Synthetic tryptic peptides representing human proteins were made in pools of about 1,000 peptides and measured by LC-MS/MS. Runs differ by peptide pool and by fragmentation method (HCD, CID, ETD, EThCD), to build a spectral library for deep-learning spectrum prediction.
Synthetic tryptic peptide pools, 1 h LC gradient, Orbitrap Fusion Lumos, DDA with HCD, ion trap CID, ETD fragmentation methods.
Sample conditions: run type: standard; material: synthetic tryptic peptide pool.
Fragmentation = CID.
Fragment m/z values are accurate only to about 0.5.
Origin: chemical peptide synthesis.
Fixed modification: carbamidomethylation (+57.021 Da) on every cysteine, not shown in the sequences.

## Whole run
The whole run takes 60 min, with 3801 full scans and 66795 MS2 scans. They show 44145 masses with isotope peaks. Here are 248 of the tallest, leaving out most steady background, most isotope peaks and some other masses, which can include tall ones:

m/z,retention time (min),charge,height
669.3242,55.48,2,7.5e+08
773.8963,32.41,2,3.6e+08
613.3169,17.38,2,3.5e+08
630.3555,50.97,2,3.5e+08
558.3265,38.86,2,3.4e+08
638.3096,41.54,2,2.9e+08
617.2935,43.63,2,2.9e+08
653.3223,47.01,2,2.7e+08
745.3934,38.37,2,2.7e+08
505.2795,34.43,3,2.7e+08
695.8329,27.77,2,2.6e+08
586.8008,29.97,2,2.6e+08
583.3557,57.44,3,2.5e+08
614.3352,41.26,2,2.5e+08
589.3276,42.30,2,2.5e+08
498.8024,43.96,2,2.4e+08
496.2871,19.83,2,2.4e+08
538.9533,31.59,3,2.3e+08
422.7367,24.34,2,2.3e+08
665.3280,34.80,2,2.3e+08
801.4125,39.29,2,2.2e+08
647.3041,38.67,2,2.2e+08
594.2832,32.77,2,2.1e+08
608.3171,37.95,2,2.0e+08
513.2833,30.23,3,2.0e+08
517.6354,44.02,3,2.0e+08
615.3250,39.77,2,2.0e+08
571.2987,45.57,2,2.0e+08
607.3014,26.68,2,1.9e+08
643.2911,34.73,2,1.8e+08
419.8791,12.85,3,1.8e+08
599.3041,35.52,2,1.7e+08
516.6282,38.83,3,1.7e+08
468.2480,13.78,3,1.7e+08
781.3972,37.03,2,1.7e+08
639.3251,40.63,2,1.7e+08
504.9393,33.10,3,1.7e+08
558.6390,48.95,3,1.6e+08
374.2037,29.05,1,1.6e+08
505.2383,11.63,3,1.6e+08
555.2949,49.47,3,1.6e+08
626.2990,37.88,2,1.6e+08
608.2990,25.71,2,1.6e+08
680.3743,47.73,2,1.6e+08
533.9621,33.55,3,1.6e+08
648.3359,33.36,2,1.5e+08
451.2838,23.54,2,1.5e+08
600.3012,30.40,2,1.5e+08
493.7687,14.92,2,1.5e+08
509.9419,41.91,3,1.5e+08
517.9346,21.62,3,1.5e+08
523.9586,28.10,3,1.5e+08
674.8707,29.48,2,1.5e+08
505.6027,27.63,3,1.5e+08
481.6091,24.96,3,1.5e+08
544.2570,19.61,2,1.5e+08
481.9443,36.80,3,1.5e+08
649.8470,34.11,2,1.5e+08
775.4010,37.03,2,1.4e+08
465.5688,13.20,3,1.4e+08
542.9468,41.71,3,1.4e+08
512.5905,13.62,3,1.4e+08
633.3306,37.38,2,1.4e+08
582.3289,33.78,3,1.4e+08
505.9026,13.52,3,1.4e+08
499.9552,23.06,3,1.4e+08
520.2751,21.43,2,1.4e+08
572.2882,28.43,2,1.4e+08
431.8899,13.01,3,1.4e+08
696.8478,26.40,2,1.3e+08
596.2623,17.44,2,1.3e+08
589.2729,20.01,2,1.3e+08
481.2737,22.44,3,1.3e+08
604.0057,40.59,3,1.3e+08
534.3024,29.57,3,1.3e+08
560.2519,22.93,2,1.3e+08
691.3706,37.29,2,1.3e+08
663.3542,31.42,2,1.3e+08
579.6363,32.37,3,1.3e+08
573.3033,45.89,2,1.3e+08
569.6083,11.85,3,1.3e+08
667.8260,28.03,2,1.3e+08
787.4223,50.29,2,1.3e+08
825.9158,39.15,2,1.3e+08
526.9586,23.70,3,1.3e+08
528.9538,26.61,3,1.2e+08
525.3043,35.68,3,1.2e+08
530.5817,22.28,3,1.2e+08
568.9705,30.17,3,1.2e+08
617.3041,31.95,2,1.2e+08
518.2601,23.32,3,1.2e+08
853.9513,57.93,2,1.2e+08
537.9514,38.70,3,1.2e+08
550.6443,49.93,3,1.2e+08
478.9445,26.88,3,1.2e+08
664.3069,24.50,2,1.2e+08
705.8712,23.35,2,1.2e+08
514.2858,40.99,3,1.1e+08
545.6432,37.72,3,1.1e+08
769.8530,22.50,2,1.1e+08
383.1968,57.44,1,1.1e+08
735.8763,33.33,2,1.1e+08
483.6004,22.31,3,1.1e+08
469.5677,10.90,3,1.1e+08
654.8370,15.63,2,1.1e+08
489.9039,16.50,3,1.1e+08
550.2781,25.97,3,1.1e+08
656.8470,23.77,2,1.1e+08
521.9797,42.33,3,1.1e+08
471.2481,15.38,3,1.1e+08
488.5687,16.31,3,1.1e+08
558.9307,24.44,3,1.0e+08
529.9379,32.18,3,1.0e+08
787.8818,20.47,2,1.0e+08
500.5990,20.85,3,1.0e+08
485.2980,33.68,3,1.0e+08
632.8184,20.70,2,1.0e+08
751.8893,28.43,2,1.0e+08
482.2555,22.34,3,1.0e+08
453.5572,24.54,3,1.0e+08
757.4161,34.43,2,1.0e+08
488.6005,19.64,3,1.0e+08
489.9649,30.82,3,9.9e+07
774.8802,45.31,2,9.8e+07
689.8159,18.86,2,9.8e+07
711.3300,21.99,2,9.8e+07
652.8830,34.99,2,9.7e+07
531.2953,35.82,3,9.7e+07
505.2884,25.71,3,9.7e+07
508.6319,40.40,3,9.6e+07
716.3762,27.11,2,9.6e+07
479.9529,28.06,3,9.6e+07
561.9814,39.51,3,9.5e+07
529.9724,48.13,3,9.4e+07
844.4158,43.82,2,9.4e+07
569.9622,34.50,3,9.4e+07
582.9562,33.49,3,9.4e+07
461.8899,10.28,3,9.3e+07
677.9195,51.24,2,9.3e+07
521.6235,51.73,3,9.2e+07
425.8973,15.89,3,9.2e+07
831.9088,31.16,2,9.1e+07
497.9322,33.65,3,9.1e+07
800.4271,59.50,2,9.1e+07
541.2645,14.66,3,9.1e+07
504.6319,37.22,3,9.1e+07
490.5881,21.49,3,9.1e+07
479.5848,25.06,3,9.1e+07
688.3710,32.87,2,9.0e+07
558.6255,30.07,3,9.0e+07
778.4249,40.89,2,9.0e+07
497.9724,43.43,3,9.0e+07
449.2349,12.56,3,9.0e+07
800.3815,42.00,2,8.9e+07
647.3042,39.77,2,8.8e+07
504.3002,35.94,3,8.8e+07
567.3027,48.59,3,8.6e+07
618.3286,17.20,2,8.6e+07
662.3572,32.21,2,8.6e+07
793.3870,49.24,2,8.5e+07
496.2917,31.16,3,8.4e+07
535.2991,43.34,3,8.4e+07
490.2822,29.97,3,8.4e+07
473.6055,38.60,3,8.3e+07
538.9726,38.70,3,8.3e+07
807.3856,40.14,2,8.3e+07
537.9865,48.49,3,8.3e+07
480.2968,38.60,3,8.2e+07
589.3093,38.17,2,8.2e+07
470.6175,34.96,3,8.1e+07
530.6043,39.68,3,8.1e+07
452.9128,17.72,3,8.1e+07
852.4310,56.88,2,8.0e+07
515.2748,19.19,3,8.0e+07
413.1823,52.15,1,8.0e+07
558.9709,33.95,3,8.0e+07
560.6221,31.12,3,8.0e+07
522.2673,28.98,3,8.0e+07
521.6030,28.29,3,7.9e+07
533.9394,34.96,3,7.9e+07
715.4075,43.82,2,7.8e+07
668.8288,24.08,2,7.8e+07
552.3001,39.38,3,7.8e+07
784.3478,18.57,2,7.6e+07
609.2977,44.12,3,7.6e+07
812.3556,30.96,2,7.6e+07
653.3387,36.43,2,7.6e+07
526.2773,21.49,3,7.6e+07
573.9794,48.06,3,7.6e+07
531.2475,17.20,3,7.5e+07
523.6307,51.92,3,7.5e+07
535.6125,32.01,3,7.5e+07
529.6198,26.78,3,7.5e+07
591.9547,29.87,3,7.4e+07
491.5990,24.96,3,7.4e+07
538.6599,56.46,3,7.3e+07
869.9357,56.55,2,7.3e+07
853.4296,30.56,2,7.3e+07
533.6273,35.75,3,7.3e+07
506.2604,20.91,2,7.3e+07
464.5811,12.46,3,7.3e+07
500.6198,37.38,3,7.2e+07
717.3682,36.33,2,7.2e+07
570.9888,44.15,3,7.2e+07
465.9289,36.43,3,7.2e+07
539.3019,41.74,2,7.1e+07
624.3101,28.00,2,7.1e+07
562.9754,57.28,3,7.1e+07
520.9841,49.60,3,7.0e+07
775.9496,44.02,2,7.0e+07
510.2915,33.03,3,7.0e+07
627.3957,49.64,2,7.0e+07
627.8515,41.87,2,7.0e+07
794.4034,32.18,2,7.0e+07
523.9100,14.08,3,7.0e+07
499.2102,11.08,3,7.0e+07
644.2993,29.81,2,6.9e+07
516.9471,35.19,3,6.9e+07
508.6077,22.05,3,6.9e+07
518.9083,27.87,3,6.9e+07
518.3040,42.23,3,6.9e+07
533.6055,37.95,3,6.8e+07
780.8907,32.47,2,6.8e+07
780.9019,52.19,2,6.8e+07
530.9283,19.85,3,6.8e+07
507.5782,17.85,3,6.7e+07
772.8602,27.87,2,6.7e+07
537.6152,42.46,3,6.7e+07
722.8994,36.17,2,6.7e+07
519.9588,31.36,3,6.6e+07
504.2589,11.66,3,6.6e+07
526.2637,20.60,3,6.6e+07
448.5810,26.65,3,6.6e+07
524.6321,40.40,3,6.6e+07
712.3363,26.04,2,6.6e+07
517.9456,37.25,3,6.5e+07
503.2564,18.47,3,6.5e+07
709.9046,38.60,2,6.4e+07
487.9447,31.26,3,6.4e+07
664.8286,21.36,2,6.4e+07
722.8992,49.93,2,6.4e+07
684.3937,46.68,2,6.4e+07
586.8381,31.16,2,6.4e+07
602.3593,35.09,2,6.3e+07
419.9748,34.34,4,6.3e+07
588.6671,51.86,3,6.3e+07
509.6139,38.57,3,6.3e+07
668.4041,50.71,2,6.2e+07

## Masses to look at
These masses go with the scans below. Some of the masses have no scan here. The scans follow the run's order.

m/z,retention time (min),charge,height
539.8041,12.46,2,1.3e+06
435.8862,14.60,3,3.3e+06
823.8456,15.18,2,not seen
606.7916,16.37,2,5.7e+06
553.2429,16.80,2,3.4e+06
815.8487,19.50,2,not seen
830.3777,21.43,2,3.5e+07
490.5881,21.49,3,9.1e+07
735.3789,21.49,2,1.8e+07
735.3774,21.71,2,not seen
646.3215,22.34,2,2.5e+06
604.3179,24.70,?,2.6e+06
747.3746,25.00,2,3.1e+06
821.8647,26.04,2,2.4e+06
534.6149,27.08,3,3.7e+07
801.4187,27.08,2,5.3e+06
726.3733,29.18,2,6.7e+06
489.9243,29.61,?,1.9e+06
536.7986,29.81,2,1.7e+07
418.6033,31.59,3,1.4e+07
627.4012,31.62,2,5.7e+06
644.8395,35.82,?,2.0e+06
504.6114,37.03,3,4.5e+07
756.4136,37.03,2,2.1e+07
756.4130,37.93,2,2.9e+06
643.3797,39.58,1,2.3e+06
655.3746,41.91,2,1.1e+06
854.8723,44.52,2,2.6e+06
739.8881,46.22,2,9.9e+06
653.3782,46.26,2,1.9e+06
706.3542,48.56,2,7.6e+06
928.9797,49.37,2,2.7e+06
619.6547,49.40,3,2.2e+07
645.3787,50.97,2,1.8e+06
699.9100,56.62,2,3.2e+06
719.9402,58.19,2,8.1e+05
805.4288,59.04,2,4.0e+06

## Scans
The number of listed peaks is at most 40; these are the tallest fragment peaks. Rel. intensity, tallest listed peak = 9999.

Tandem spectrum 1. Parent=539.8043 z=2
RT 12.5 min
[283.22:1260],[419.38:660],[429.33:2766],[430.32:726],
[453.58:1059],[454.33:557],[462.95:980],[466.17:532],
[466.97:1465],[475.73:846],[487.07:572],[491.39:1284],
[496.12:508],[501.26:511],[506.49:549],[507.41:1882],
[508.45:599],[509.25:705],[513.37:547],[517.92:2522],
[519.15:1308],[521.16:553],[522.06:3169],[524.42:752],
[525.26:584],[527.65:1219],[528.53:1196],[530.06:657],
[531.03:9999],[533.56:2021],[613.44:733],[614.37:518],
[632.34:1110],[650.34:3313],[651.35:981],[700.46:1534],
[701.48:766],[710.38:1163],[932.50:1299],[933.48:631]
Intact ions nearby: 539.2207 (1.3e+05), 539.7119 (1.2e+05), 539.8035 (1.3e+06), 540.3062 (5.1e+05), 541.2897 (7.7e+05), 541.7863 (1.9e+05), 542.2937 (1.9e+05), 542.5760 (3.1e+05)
Peptide: PGSHSALPGKK
Confidence in the match: 0.99
Could also be: none
Peak labels:
y_8(2+) 419.38
y_4 429.33
y_4+i 430.32
y_9(2+) 462.95
b_5 466.17
b_10(2+) 466.97
y_10(2+) 491.39
a_6 509.25
y_5-H2O 524.42
prec-H2O(2+) 531.03
y_6 613.44
b_7-H2O 632.34
b_7 650.34
b_7+i 651.35
y_7 700.46
y_7+i 701.48
b_10 932.50
b_10+i 933.48

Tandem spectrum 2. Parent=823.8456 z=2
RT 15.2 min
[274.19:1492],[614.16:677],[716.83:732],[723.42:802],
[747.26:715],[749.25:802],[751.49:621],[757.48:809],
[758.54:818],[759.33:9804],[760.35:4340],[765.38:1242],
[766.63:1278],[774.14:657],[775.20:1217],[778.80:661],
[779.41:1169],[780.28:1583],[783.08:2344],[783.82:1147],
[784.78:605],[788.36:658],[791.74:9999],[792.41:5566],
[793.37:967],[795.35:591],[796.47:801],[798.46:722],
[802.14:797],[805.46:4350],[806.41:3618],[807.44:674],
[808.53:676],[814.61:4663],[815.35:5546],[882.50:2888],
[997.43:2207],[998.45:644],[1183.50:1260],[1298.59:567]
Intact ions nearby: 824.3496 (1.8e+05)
Peptide: NSM[+15.9949]DSVDSCCSLKK
Confidence in the match: 0.99
Could also be: none
Peak labels:
y_12(2+) 723.42
b_7-H2O 747.26
b_7 765.38
y_6 795.35
prec-H2O(2+) 814.61
y_7 882.50
y_8 997.43
y_8+i 998.45
y_10 1183.50
y_11 1298.59

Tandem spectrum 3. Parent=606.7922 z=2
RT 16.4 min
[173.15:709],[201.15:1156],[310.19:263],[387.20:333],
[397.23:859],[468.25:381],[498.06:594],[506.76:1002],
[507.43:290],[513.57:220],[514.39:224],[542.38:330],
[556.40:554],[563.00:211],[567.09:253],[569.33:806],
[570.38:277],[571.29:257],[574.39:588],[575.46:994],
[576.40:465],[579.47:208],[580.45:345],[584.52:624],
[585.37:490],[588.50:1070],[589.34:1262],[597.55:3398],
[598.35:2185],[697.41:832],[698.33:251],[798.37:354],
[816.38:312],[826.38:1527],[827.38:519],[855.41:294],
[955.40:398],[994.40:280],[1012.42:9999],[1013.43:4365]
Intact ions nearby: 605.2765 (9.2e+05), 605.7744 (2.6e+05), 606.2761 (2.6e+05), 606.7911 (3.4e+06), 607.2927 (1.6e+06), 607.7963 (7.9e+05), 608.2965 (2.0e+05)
Peptide: TVGEEQTASYK
Confidence in the match: 0.99
Could also be: none
Peak labels:
a_2 173.15
b_2 201.15
y_2 310.19
b_4 387.20
y_3 397.23
y_4 468.25
y_9(2+) 506.76
y_10(2+) 556.40
y_5 569.33
y_5+i 570.38
prec-H2O(2+) 597.55
y_6 697.41
y_6+i 698.33
b_8-H2O 798.37
b_8 816.38
y_7 826.38
y_7+i 827.38
y_8 955.40
y_9-H2O 994.40
y_9 1012.42
y_9+i 1013.43

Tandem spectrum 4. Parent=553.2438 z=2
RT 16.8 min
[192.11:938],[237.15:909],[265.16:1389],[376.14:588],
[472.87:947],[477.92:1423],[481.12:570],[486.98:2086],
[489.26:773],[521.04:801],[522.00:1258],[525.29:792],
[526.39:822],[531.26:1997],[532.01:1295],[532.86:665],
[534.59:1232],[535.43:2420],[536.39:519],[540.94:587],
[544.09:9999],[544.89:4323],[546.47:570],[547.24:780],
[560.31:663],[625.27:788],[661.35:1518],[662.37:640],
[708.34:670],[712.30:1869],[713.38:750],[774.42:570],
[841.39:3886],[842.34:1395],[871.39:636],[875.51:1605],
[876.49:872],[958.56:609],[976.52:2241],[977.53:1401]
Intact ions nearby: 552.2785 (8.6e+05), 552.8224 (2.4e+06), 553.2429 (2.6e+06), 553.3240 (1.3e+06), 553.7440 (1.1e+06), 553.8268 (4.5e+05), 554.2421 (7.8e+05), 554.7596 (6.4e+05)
Peptide: YTESARYTD
Confidence in the match: 0.99
Could also be: none
Peak labels:
a_2 237.15
b_2 265.16
b_3-H2O 376.14
b_4 481.12
b_8(2+) 486.98
prec-H2O(2+) 544.09
y_5 625.27
b_6 708.34
y_6 712.30
y_6+i 713.38
y_7 841.39
y_7+i 842.34
b_7 871.39

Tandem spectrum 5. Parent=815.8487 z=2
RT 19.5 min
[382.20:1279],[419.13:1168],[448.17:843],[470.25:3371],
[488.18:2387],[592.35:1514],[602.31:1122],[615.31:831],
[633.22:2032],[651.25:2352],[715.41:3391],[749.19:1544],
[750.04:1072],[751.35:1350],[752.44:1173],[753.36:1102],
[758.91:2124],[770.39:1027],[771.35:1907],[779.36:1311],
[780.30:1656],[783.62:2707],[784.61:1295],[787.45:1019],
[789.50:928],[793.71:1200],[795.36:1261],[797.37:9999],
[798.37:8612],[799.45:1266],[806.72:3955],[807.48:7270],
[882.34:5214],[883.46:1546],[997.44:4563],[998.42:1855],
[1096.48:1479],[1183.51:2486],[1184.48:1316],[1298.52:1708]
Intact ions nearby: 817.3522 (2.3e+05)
Compared with scan 2, the neutral mass is about 15.99 Da lighter. The peaks in common include scan 2's y_6, y_7, y_8, y_10 and y_11. Shifted by that mass, divided by the ion's charge: scan 2's b_7 to 749.19, y_12(2+) to 715.41.
Peptide: NSMDSVDSCCSLKK
Confidence in the match: 0.99
Could also be: none
Peak labels:
b_4 448.17
y_10(2+) 592.35
y_12(2+) 715.41
b_7 749.19
y_13(2+) 758.91
y_6 795.36
prec-H2O(2+) 806.72
y_7 882.34
y_7+i 883.46
y_8 997.44
y_8+i 998.42
y_9 1096.48
y_10 1183.51
y_10+i 1184.48
y_11 1298.52

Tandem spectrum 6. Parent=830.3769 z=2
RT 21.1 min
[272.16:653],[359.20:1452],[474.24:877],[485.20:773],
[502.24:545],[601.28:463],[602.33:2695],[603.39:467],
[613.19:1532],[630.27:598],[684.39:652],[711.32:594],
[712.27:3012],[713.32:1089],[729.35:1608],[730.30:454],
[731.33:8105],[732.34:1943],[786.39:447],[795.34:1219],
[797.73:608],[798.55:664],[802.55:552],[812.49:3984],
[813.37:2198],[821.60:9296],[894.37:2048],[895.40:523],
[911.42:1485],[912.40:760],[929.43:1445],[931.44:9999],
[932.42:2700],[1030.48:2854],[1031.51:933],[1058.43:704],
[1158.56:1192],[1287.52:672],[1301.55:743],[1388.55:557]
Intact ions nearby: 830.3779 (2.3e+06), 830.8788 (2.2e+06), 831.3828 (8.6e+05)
Peptide: QDEEQVTVEQDSPR
Confidence in the match: 0.99
Could also be: none
Peak labels:
y_2 272.16
y_3 359.20
y_4 474.24
b_4-NH3 485.20
b_4 502.24
y_5 602.33
y_5+i 603.39
b_5-NH3 613.19
b_5 630.27
b_6-H2O 711.32
b_6-NH3 712.27
b_6 729.35
b_6+i 730.30
y_6 731.33
y_6+i 732.34
b_7-H2O or y_7-H2O 812.49
prec-H2O(2+) 821.60
b_8-H2O 911.42
b_8 929.43
y_8 931.44
y_8+i 932.42
y_9 1030.48
y_9+i 1031.51
b_9 1058.43
y_10 1158.56
y_11 1287.52
b_11 1301.55
b_12 1388.55

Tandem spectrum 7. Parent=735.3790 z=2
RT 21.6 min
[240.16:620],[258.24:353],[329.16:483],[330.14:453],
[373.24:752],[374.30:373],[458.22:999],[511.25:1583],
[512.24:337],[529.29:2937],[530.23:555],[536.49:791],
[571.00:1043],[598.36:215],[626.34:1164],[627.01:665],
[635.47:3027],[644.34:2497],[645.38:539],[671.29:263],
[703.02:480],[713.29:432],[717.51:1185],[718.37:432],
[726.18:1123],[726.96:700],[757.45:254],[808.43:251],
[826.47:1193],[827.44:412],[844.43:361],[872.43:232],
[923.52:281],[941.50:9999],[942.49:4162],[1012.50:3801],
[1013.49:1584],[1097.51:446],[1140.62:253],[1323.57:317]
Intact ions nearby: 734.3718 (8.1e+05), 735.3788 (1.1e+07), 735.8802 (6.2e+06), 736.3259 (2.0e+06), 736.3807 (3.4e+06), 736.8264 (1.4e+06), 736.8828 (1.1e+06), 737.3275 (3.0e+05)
Peptide: AEEKAPSLPSSPEK
Confidence in the match: 0.99
Could also be: none
Peak labels:
y_2-H2O 258.24
b_3 330.14
y_3 373.24
b_4 458.22
b_5-H2O 511.25
b_5 529.29
y_11(2+) 571.00
a_6 598.36
b_6 626.34
y_12(2+) 635.47
y_6 644.34
y_6+i 645.38
b_7 713.29
prec-H2O(2+) 726.18
y_7 757.45
b_8-H2O 808.43
b_8 826.47
y_8 844.43
y_9 941.50
y_9+i 942.49
y_10 1012.50
y_10+i 1013.49
b_11 1097.51
y_11 1140.62
b_13 1323.57

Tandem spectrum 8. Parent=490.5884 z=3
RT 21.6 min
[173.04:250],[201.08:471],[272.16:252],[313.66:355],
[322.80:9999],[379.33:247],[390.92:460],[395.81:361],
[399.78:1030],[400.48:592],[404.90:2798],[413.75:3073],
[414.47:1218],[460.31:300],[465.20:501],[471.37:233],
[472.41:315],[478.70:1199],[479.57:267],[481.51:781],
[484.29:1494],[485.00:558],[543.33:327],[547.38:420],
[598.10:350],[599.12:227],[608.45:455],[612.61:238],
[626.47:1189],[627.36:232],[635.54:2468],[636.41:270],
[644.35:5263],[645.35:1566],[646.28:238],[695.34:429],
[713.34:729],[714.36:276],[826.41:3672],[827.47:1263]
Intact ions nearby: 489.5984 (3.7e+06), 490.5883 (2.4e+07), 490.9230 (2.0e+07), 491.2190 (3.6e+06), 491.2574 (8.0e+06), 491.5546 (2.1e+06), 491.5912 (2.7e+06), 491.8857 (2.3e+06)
The same neutral mass as scan 7, at another charge and at about the same time. The peaks in common include that scan's b_7, b_8, y_6 and y_12(2+).
Peptide: AEEKAPSLPSSPEK
Confidence in the match: 0.99
Could also be: none
Peak labels:
a_2 173.04
b_2 201.08
y_6(2+) 322.80
y_7(2+) 379.33
b_8-H2O(2+) 404.90
b_8(2+) 413.75
y_4 460.31
y_9(2+) 471.37
y_5 547.38
b_6 or y_12-H2O(2+) 626.47
y_12(2+) 635.54
y_6 644.35
y_6+i 645.35
b_7-H2O 695.34
b_7 713.34
b_7+i 714.36
b_8 826.41
b_8+i 827.47

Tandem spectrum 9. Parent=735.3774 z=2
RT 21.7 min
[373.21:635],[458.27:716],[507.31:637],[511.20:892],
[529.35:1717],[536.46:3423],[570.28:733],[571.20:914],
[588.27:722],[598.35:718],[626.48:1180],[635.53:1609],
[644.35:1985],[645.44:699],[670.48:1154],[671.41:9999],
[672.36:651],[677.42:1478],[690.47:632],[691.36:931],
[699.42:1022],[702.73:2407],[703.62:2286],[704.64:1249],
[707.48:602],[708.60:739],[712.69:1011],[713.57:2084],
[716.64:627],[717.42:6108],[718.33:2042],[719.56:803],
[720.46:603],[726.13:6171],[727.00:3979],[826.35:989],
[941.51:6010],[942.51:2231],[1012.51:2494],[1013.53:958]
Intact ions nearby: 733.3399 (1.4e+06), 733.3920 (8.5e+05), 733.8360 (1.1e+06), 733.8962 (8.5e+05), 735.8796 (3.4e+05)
The same neutral mass as scan 8, in a different charge state and at about the same time. The peaks in common include that scan's b_7, b_8, y_6 and y_12(2+).
Peptide: AEEKAPSLPSSPEK
Confidence in the match: 0.99
Could also be: none
Peak labels:
y_3 373.21
b_4 458.27
b_5-H2O 511.20
b_5 529.35
y_11(2+) 571.20
a_6 598.35
y_12(2+) 635.53
y_6 644.35
y_6+i 645.44
b_7 713.57
prec-H2O(2+) 726.13
b_8 826.35
y_9 941.51
y_9+i 942.51
y_10 1012.51
y_10+i 1013.53

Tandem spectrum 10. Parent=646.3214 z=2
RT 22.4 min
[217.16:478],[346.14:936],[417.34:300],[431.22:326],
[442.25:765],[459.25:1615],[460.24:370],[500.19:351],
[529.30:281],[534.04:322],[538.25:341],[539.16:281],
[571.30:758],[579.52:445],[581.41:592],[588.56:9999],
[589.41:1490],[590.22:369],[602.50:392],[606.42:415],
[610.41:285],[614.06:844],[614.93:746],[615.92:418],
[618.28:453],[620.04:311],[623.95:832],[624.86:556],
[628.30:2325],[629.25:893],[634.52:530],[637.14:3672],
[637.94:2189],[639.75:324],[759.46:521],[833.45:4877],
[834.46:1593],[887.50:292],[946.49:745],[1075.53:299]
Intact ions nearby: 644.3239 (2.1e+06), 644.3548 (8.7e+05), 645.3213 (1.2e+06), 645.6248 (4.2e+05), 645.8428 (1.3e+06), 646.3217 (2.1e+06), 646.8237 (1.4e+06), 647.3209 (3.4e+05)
Peptide: TDELMSRSQPK
Confidence in the match: 0.99
Could also be: none
Peak labels:
b_2 217.16
b_3 346.14
a_4 431.22
y_4-NH3 442.25
b_4 or y_4 459.25
y_9-H2O(2+) 529.30
y_9(2+) 538.25
b_5 590.22
prec-H2O(2+) 637.14
y_7 833.45
y_7+i 834.46
y_8 946.49
y_9 1075.53

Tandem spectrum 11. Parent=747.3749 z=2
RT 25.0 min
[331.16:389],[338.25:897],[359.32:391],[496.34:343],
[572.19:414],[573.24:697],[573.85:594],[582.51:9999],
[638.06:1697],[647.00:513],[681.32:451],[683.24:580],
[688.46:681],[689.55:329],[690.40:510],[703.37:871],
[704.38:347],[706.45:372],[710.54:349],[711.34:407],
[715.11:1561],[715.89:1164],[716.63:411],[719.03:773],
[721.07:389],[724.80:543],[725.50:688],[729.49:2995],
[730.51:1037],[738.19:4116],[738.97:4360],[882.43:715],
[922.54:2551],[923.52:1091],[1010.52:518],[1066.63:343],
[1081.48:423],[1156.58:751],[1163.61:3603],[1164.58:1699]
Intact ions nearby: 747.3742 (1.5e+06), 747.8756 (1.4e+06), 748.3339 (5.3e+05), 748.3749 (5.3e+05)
Peptide: NSEPGSPHSLEALR
Confidence in the match: 0.99
Could also be: none
Peak labels:
b_3 331.16
y_3 359.32
b_6 572.19
y_11(2+) 582.51
y_12-H2O(2+) 638.06
y_12(2+) 647.00
y_6 688.46
y_6+i 689.55
y_13(2+) 690.40
prec-H2O(2+) 738.19
y_8 922.54
y_8+i 923.52
y_10 1066.63
y_11 1163.61
y_11+i 1164.58

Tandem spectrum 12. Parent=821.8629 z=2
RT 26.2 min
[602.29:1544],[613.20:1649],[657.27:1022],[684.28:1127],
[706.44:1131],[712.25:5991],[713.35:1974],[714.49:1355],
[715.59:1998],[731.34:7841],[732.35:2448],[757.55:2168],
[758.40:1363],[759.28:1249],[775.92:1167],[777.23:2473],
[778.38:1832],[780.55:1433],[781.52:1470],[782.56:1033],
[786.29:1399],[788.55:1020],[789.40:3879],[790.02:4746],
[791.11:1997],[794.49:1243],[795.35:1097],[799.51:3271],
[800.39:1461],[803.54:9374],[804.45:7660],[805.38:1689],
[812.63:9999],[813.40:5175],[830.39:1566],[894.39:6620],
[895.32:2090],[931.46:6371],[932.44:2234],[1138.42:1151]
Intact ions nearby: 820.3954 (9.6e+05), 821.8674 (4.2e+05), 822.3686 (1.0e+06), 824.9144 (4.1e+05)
Compared with scan 6, this peptide measures about 17.03 Da lighter. The peaks in common include that scan's y_5, y_6 and y_8. Shifted by that mass: that scan's b_5 to 613.20, b_6 to 712.25.
Peptide: [-17.0265]-QDEEQVTVEQDSPR
Confidence in the match: 0.90
Could also be: none
Peak labels:
y_5 602.29
b_5 613.20
a_6 684.28
b_6 712.25
y_6 731.34
y_6+i 732.35
prec-H2O(2+) 812.63
y_7 830.39
b_8-H2O 894.39
y_8 931.46
y_8+i 932.44

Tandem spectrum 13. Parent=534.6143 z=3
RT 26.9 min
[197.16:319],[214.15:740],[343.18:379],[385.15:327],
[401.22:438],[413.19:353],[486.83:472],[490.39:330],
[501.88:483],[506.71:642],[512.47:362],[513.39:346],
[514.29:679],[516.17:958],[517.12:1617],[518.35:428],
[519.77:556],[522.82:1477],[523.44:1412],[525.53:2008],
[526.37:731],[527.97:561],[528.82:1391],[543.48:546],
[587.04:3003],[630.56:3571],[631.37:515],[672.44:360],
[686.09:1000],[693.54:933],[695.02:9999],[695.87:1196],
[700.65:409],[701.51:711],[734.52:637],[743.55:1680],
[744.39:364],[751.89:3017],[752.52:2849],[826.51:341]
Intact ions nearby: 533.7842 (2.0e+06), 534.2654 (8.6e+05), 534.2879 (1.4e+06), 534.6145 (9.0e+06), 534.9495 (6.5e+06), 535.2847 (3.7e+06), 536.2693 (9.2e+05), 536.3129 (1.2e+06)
Peptide: VNESSLNWPQAKTK
Confidence in the match: 0.99
Could also be: none
Peak labels:
b_2-NH3 197.16
b_2 214.15
b_3 343.18
b_4-NH3 413.19
y_8(2+) 486.83
b_9(2+) 514.29
b_5 517.12
prec-H2O(3+) 528.82
y_9(2+) 543.48
y_10(2+) 587.04
y_11(2+) 630.56
y_6 672.44
y_12-H2O(2+) 686.09
y_12(2+) 695.02
y_13(2+) 751.89

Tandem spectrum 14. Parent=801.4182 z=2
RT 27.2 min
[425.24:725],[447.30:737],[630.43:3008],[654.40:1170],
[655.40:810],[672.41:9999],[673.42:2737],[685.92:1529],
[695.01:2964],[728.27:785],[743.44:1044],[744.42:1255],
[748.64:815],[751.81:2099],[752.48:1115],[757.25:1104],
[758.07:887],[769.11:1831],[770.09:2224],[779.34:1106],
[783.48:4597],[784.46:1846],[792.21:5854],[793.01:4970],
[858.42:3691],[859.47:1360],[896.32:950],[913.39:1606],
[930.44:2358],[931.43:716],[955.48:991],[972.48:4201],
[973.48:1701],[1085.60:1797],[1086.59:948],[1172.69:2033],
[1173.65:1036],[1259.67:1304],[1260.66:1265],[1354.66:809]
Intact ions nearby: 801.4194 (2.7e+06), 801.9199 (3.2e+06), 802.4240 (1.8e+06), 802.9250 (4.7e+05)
The same neutral mass as scan 13, in a different charge state and at about the same time. Shared peaks include that scan's y_6, y_12(2+) and y_13(2+).
Peptide: VNESSLNWPQAKTK
Confidence in the match: 0.99
Could also be: none
Peak labels:
y_4 447.30
y_11(2+) or b_6 630.43
y_6-H2O 654.40
y_6 672.41
y_6+i 673.42
y_12-H2O(2+) 685.92
y_12(2+) 695.01
b_13(2+) 728.27
b_7 744.42
y_13(2+) 751.81
prec-H2O(2+) 792.21
y_7 858.42
y_7+i 859.47
b_8-NH3 913.39
b_8 930.44
b_8+i 931.43
y_8-NH3 955.48
y_8 972.48
y_8+i 973.48
y_9 1085.60
y_9+i 1086.59
y_10 1172.69
y_10+i 1173.65
y_11 1259.67
y_11+i 1260.66
b_12 1354.66

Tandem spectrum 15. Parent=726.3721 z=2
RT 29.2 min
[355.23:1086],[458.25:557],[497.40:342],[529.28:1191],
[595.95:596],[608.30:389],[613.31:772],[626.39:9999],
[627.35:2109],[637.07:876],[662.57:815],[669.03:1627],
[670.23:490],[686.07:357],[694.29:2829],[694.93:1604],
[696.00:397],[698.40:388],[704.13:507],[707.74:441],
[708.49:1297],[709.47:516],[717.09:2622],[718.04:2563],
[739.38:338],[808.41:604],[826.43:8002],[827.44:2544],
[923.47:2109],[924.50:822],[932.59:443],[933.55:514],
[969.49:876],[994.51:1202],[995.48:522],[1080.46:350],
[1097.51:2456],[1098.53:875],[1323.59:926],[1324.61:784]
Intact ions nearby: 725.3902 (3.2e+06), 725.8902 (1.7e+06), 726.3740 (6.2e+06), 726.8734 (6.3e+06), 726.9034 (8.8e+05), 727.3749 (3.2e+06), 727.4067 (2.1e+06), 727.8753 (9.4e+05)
Peptide: no reliable match

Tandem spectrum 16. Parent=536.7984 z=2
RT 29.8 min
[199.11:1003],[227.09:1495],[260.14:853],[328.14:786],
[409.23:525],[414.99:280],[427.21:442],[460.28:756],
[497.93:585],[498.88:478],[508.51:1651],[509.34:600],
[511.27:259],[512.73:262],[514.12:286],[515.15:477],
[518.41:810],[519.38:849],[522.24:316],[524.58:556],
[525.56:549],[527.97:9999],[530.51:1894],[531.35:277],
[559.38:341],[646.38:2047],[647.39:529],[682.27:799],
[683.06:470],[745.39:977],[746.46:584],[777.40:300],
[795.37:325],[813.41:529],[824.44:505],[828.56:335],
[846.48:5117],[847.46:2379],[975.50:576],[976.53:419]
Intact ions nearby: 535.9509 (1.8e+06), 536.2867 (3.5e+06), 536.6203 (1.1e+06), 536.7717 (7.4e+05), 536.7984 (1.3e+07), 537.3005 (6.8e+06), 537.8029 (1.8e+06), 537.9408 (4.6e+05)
Peptide: PETVSVAELK
Confidence in the match: 0.99
Could also be: none
Peak labels:
a_2 199.11
b_2 227.09
y_2 260.14
b_3 328.14
b_4-H2O 409.23
b_4 427.21
y_4 460.28
b_5 514.12
prec-H2O(2+) 527.97
y_5 559.38
y_6 646.38
y_6+i 647.39
y_7 745.39
y_7+i 746.46
b_8-H2O 795.37
b_8 813.41
y_8-H2O 828.56
y_8 846.48
y_8+i 847.46
y_9 975.50
y_9+i 976.53

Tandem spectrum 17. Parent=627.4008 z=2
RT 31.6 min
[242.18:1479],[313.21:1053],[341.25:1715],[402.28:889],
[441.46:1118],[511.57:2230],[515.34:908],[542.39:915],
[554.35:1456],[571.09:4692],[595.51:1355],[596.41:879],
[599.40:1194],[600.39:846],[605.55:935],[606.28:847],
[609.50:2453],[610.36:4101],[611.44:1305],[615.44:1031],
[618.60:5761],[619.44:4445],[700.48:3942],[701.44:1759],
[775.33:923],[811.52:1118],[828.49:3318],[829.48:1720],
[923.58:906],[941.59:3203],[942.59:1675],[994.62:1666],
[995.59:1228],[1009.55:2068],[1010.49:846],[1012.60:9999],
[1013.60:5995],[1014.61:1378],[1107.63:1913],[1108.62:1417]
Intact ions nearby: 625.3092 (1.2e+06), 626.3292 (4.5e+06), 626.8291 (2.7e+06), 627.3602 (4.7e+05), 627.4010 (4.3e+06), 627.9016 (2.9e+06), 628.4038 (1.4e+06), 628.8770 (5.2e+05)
Peptide: IKALQGQLAALK
Confidence in the match: 0.99
Could also be: none
Peak labels:
b_2 242.18
b_3 313.21
y_4 402.28
y_5 515.34
b_5 554.35
y_11(2+) 571.09
prec-H2O(2+) 618.60
y_7 700.48
y_7+i 701.44
y_8 828.49
y_8+i 829.48
b_9 923.58
y_9 941.59
y_9+i 942.59
b_10 994.62
y_10 1012.60
y_10+i 1013.60
b_11 1107.63
b_11+i 1108.62

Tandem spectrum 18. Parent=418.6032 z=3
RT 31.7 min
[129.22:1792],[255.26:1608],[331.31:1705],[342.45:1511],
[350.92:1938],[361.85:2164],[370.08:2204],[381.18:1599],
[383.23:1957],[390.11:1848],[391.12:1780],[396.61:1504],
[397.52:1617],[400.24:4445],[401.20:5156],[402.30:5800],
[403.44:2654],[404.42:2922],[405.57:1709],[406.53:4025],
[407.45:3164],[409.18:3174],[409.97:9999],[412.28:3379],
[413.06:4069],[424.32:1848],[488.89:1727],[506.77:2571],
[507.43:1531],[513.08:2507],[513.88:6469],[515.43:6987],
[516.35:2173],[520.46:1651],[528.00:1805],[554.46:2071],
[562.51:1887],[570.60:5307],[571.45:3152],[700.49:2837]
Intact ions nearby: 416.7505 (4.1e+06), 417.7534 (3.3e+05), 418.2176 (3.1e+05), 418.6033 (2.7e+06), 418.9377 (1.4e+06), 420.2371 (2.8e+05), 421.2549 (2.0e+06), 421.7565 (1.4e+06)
The same neutral mass as scan 17, at another charge and at about the same time. Shared peaks include scan 17's y_4, y_5 and y_7.
Peptide: IKALQGQLAALK
Confidence in the match: 0.99
Could also be: none
Peak labels:
y_1-H2O 129.22
y_3 331.31
y_7(2+) 350.92
y_11(3+) 381.18
y_4 402.30
prec-H2O(3+) 413.06
b_10-H2O(2+) 488.89
y_10(2+) 506.77
y_5 515.43
y_5+i 516.35
b_5 or b_11(2+) 554.46
y_7 700.49

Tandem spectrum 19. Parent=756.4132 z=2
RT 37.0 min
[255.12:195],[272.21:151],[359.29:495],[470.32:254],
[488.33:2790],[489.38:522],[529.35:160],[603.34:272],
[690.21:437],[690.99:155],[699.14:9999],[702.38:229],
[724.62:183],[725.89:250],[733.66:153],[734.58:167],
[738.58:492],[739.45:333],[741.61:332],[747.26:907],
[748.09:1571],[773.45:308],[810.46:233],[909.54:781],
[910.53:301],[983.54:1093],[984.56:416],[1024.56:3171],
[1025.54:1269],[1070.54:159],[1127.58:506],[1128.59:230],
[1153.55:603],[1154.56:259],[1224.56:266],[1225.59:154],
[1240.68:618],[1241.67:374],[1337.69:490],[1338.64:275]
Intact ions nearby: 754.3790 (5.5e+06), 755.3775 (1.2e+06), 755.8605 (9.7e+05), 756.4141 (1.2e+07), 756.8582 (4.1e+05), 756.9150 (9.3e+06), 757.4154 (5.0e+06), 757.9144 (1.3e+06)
Peptide: DRLGSPLAVDEALR
Confidence in the match: 0.99
Could also be: none
Peak labels:
b_2-NH3 255.12
b_2 272.21
y_3 359.29
y_4-H2O 470.32
y_4 488.33
y_4+i 489.38
b_5 529.35
y_5 603.34
y_13(2+) 699.14
y_6 702.38
b_7 739.45
prec-H2O(2+) 747.26
y_7 773.45
b_8 810.46
b_9 909.54
b_9+i 910.53
y_9 983.54
y_9+i 984.56
b_10 1024.56
b_10+i 1025.54
y_11 1127.58
y_11+i 1128.59
b_11 1153.55
b_11+i 1154.56
b_12 1224.56
b_12+i 1225.59
y_12 1240.68
y_12+i 1241.67
b_13 1337.69
b_13+i 1338.64

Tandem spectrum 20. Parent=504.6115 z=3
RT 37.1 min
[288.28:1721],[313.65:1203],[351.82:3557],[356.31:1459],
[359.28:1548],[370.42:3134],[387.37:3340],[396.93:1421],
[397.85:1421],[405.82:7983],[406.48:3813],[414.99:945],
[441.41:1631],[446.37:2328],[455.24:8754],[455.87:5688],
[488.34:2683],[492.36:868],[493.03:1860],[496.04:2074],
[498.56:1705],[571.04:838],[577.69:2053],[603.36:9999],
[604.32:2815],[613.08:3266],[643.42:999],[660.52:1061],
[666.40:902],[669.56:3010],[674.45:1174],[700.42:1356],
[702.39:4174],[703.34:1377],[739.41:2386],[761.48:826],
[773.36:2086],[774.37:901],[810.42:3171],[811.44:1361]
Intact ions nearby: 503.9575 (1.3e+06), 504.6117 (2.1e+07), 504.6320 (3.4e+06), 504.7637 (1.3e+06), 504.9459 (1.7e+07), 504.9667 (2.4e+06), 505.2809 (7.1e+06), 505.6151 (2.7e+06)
The same neutral mass as scan 19, at another charge and at about the same time. Shared peaks include that scan's b_7, b_8, y_3, y_4, y_5, y_6 and y_7.
Peptide: DRLGSPLAVDEALR
Confidence in the match: 0.99
Could also be: none
Peak labels:
y_2 288.28
b_6(2+) 313.65
y_6(2+) 351.82
y_3 359.28
b_7(2+) 370.42
y_7(2+) 387.37
b_8-H2O(2+) 396.93
b_8(2+) 405.82
b_9-H2O(2+) 446.37
b_9(2+) 455.24
y_4 488.34
y_9(2+) 492.36
y_5 603.36
y_5+i 604.32
b_12(2+) 613.08
b_13-H2O(2+) 660.52
b_13(2+) 669.56
y_6 702.39
y_6+i 703.34
b_7 739.41
y_7 773.36
y_7+i 774.37
b_8 810.42
b_8+i 811.44

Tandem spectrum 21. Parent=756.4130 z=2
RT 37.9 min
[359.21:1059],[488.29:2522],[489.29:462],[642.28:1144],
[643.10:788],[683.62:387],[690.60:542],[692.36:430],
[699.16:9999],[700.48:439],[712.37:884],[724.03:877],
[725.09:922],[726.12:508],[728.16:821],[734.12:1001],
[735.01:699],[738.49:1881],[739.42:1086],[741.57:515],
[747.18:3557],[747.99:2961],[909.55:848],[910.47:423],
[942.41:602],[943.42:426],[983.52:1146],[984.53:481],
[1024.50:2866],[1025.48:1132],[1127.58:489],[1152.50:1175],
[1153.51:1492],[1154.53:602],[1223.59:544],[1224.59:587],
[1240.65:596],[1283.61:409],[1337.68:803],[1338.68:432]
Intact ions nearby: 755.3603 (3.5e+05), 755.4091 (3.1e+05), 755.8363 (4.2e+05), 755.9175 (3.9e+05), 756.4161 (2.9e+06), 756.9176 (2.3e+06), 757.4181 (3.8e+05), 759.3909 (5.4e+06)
The same precursor as scan 19. The peaks in common include that scan's b_12, b_13, y_3, y_4, y_9, y_11, y_12 and y_13(2+).
Peptide: DRLGSPLAVDEALR
Confidence in the match: 0.99
Could also be: none
Peak labels:
y_3 359.21
y_4 488.29
y_4+i 489.29
y_13(2+) 699.16
b_7 739.42
prec-H2O(2+) 747.18
b_9 909.55
b_9+i 910.47
y_9 983.52
y_9+i 984.53
b_10 1024.50
b_10+i 1025.48
y_11 1127.58
b_11 1153.51
b_11+i 1154.53
y_12-NH3 1223.59
b_12 1224.59
y_12 1240.65
b_13 1337.68
b_13+i 1338.68

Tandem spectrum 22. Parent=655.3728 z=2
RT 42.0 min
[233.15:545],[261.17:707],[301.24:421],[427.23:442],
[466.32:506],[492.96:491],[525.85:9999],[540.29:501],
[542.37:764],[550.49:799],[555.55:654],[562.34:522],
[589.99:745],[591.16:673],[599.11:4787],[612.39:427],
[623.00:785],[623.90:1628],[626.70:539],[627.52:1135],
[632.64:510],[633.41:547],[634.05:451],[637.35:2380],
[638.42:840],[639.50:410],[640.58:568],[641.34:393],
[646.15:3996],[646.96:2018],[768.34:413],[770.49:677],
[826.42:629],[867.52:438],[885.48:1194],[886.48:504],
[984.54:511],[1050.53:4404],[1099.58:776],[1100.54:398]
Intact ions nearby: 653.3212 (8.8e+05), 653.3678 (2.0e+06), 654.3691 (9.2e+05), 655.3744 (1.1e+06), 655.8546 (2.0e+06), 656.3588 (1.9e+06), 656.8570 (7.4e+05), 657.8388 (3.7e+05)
Peptide: IPDVDLDLKGPK
Confidence in the match: 0.50
Could also be: LPDVDLDLKGPK - 0.50
The I/L forms fit the peaks equally well.
Peak labels (first sequence):
y_3 301.24
y_9(2+) 492.96
b_5 540.29
y_5 542.37
y_10(2+) 550.49
y_11(2+) 599.11
prec-H2O(2+) 646.15
b_7 768.34
y_7 770.49
y_8-H2O 867.52
y_8 885.48
y_8+i 886.48
y_9 984.54
y_10 1099.58
y_10+i 1100.54

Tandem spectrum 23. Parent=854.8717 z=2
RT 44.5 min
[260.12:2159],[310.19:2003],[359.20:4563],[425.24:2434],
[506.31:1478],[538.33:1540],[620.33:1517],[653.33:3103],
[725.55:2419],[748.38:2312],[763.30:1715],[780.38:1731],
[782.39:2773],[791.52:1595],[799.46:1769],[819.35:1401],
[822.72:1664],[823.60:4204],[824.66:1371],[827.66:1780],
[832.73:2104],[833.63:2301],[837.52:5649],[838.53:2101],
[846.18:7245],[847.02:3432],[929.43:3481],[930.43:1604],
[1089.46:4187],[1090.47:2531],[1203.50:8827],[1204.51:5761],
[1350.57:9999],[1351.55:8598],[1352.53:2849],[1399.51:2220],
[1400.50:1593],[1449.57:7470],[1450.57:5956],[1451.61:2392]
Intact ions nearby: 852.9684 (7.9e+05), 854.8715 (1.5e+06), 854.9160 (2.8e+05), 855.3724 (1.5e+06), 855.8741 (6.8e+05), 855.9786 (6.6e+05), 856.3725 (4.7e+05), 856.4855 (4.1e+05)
Peptide: CVVFNCFEDLDYK
Confidence in the match: 0.99
Could also be: none
Peak labels:
b_2 260.12
y_2 310.19
b_3 359.20
y_3 425.24
b_4 506.31
y_4 538.33
b_5 620.33
y_5 653.33
y_11(2+) 725.55
b_6-NH3 763.30
b_6 780.38
y_6 782.39
prec-H2O(2+) 846.18
y_7 929.43
y_7+i 930.43
y_8 1089.46
y_8+i 1090.47
y_9 1203.50
y_9+i 1204.51
y_10 1350.57
y_10+i 1351.55
b_11 1399.51
b_11+i 1400.50
y_11 1449.57
y_11+i 1450.57

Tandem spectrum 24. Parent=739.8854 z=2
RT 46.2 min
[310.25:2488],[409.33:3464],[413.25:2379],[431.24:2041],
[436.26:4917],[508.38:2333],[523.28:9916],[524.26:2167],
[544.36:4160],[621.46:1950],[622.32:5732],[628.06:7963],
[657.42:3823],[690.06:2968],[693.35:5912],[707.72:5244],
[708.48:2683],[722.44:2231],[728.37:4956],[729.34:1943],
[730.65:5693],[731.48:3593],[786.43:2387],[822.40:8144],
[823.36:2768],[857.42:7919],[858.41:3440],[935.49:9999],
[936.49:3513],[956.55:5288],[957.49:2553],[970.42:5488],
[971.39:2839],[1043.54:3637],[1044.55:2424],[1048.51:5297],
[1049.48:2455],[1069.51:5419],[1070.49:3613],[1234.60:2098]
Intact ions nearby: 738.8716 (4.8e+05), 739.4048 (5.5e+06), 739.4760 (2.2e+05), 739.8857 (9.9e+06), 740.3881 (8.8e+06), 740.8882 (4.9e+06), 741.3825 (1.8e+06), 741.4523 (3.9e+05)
Peptide: PFSVIIEAVSNM[+15.9949]R
Confidence in the match: 0.99
Could also be: none
Peak labels:
b_4-H2O 413.25
b_4 431.24
y_3 436.26
y_4 523.28
y_4+i 524.26
b_5 544.36
y_5 622.32
b_6 657.42
y_6 693.35
prec-H2O(2+) 730.65
b_7 786.43
y_7 822.40
y_7+i 823.36
b_8 857.42
b_8+i 858.41
y_8 935.49
y_8+i 936.49
b_9 956.55
b_9+i 957.49
b_10 1043.54
b_10+i 1044.55
y_9 1048.51
y_9+i 1049.48
y_11 1234.60

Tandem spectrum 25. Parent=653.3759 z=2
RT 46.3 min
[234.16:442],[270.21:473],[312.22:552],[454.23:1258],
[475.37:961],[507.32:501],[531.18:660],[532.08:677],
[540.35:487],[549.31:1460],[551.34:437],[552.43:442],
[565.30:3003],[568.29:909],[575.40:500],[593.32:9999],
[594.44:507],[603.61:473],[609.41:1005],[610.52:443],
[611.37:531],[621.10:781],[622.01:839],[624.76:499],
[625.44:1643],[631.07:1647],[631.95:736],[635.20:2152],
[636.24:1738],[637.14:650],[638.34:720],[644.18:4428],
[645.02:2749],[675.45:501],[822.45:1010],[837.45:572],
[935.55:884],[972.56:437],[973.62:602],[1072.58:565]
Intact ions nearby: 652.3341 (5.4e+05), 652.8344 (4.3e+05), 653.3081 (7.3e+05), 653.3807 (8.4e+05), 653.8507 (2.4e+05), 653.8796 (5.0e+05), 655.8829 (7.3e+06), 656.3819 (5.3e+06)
Peptide: VASLIM[+15.9949]TVLQSK
Confidence in the match: 0.99
Could also be: none
Peak labels:
y_2 234.16
y_4 475.37
y_10(2+) 568.29
prec-H2O(2+) 644.18
y_6 675.45
y_7 822.45
y_8 935.55
b_10 1072.58

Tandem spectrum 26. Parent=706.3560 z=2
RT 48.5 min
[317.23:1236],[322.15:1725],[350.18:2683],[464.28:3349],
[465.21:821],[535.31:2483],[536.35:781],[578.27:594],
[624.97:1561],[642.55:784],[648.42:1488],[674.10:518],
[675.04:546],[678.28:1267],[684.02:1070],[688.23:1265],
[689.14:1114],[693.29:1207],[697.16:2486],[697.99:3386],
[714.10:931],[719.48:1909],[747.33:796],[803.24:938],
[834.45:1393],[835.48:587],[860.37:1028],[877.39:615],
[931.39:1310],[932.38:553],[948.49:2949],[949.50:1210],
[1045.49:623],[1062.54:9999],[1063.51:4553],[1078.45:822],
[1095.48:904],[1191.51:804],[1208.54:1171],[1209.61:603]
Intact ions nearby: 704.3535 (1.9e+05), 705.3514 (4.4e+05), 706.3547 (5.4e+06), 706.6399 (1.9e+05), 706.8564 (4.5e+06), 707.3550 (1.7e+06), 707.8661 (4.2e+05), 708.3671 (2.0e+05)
Peptide: YWNNDALAFLGK
Confidence in the match: 0.99
Could also be: none
Peak labels:
y_3 317.23
a_2 322.15
b_2 350.18
y_4 464.28
y_4+i 465.21
y_5 535.31
y_5+i 536.35
b_4 578.27
y_11(2+) 624.97
y_6 648.42
b_5 693.29
prec-H2O(2+) 697.16
y_7 719.48
b_6-NH3 747.33
y_8 834.45
y_8+i 835.48
b_7-NH3 860.37
b_7 877.39
b_8-NH3 931.39
b_8-NH3+i 932.38
y_9 948.49
y_9+i 949.50
y_10-NH3 1045.49
y_10 1062.54
y_10+i 1063.51
b_9-NH3 1078.45
b_9 1095.48
b_10-NH3 1191.51
b_10 1208.54
b_10+i 1209.61

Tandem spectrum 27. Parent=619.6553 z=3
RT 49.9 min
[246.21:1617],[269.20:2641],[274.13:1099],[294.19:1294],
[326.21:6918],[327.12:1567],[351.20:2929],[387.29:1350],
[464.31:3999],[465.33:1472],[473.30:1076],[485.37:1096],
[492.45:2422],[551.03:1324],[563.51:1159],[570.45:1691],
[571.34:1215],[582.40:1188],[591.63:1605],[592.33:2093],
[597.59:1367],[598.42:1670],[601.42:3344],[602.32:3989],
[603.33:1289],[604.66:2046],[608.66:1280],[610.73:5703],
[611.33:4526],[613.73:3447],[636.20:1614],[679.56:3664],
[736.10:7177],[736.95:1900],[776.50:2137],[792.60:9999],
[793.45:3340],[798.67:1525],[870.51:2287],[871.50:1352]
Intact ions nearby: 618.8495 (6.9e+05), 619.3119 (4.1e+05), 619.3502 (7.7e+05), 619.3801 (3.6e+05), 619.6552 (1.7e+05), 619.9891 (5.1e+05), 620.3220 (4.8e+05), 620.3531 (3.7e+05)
Peptide: SVLSALWNLSAHSTENK
Confidence in the match: 0.90
Could also be: none
Peak labels:
y_4(2+) 246.21
b_4 387.29
y_4-H2O 473.30
y_10(2+) 551.03
prec-H2O(3+) 613.73
y_13(2+) 736.10

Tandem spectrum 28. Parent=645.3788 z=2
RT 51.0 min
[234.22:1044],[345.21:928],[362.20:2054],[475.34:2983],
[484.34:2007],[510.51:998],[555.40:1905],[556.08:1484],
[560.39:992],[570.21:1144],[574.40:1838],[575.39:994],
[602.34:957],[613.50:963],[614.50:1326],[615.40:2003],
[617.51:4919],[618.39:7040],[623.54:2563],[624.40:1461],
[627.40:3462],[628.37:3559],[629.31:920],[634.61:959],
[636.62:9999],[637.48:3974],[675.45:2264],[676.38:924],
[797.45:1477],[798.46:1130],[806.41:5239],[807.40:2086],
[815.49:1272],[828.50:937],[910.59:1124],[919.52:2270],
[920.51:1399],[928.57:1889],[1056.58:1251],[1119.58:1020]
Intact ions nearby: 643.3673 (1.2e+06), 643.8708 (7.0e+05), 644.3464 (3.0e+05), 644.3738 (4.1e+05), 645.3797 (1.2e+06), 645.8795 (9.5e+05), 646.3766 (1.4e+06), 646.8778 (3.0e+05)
Against scan 25, the neutral mass is about 15.99 Da lighter. The peaks in common include scan 25's y_2, y_4 and y_6. Shifted by that mass, divided by the ion's charge: that scan's b_10 to 1056.58, y_7 to 806.41, y_8 to 919.52, y_10(2+) to 560.39.
Peptide: VASLIMTVLQSK
Confidence in the match: 0.99
Could also be: none
Peak labels:
y_2 234.22
y_3-NH3 345.21
y_3 362.20
y_4 475.34
b_5 484.34
y_10(2+) 560.39
y_5 574.40
b_6 615.40
prec-H2O(2+) 636.62
y_6 675.45
y_6+i 676.38
b_8-H2O 797.45
y_7 806.41
y_7+i 807.40
b_8 815.49
b_9-H2O 910.59
y_8 919.52
y_8+i 920.51
b_9 928.57
b_10 1056.58
y_10 1119.58

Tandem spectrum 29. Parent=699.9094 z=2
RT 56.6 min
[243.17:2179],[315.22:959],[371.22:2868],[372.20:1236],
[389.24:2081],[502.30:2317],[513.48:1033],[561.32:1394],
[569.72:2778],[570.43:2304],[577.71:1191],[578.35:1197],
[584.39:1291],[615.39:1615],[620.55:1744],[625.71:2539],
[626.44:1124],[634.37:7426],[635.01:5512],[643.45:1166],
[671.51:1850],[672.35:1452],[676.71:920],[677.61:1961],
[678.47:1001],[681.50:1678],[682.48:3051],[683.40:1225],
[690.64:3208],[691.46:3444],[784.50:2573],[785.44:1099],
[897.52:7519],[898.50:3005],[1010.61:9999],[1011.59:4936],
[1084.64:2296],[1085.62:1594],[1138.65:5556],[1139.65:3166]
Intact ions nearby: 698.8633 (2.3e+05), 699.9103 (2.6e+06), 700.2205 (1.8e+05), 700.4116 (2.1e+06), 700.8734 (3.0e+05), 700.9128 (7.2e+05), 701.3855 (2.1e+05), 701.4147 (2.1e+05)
Peptide: WQLRSLLLQEL
Confidence in the match: 0.99
Could also be: none
Peak labels:
y_2-H2O 243.17
b_2 315.22
y_3-H2O 371.22
y_3 389.24
y_4 502.30
b_4 584.39
y_5 615.39
b_10(2+) 634.37
b_5 671.51
prec-H2O(2+) 690.64
b_6 784.50
b_6+i 785.44
b_7 897.52
b_7+i 898.50
b_8 1010.61
b_8+i 1011.59
y_9 1084.64
y_9+i 1085.62
b_9 1138.65
b_9+i 1139.65

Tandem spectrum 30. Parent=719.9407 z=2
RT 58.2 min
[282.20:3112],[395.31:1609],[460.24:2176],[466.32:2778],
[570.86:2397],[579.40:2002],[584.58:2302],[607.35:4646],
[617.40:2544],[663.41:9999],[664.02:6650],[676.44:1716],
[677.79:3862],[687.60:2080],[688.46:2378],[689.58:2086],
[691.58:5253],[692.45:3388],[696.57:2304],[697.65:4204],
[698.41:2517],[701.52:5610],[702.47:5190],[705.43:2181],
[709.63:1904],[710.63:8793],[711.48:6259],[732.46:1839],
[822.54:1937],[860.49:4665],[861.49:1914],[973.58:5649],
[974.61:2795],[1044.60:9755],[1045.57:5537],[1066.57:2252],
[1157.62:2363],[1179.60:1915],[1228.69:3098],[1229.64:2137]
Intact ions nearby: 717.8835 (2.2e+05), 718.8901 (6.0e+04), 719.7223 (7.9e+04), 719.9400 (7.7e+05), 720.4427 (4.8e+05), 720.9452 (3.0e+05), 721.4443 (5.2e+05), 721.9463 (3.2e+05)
Peptide: IPAIALQDMLLLK
Confidence in the match: 0.99
Could also be: none
Peak labels:
b_3 282.20
b_4 395.31
b_5 466.32
b_6 579.40
y_5 617.40
y_12(2+) 663.41
prec-H2O(2+) 710.63
y_6 732.46
b_8 822.54
y_7 860.49
y_7+i 861.49
y_8 973.58
y_8+i 974.61
y_9 1044.60
y_9+i 1045.57
b_10 1066.57
y_10 1157.62
b_11 1179.60
y_11 1228.69
y_11+i 1229.64

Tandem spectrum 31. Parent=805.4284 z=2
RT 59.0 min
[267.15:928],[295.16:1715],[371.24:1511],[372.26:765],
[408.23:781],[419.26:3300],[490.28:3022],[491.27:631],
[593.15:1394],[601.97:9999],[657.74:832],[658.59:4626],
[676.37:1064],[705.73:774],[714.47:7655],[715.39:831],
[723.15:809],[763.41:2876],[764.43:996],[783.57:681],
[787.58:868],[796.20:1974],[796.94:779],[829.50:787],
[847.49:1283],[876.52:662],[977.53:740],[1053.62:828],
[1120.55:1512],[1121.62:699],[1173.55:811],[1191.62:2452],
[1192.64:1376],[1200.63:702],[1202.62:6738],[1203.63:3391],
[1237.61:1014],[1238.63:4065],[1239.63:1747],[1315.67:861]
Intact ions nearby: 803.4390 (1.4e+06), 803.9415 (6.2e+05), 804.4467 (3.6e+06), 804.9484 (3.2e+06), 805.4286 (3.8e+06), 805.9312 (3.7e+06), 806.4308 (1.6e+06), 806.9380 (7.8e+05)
Peptide: FFLPQTLSWAPRF
Confidence in the match: 0.99
Could also be: none
Peak labels:
a_2 267.15
b_2 295.16
b_3 408.23
y_3 419.26
y_4 490.28
y_4+i 491.27
y_10(2+) 601.97
y_11(2+) 658.59
y_5 676.37
b_12(2+) or y_12-H2O(2+) 723.15
y_6 763.41
y_6+i 764.43
prec-H2O(2+) 796.20
b_7-H2O 829.50
b_7 847.49
y_7 876.52
y_8 977.53
b_9 1120.55
b_9+i 1121.62
b_10-H2O 1173.55
b_10 1191.62
b_10+i 1192.64
y_10 1202.62
y_10+i 1203.63
y_11 1315.67

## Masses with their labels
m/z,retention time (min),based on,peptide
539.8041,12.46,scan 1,PGSHSALPGKK
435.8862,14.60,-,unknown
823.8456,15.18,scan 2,NSM[+15.9949]DSVDSCCSLKK
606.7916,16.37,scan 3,TVGEEQTASYK
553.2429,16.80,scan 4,YTESARYTD
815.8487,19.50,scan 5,NSMDSVDSCCSLKK
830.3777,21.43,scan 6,QDEEQVTVEQDSPR
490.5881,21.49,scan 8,AEEKAPSLPSSPEK
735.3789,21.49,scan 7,AEEKAPSLPSSPEK
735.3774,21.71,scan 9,AEEKAPSLPSSPEK
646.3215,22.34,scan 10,TDELMSRSQPK
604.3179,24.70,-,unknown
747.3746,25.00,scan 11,NSEPGSPHSLEALR
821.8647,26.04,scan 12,[-17.0265]-QDEEQVTVEQDSPR
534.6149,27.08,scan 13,VNESSLNWPQAKTK
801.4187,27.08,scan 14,VNESSLNWPQAKTK
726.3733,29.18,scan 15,unknown
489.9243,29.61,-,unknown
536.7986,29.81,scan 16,PETVSVAELK
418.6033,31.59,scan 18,IKALQGQLAALK
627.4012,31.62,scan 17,IKALQGQLAALK
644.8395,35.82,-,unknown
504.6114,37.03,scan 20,DRLGSPLAVDEALR
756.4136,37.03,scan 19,DRLGSPLAVDEALR
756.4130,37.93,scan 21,DRLGSPLAVDEALR
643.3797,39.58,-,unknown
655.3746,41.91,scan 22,IPDVDLDLKGPK (I or L uncertain)
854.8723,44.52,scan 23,CVVFNCFEDLDYK
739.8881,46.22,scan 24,PFSVIIEAVSNM[+15.9949]R
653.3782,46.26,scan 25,VASLIM[+15.9949]TVLQSK
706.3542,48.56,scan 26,YWNNDALAFLGK
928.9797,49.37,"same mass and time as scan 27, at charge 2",SVLSALWNLSAHSTENK
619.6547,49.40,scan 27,SVLSALWNLSAHSTENK
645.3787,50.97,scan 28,VASLIMTVLQSK
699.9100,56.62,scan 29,WQLRSLLLQEL
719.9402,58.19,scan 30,IPAIALQDMLLLK
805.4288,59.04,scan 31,FFLPQTLSWAPRF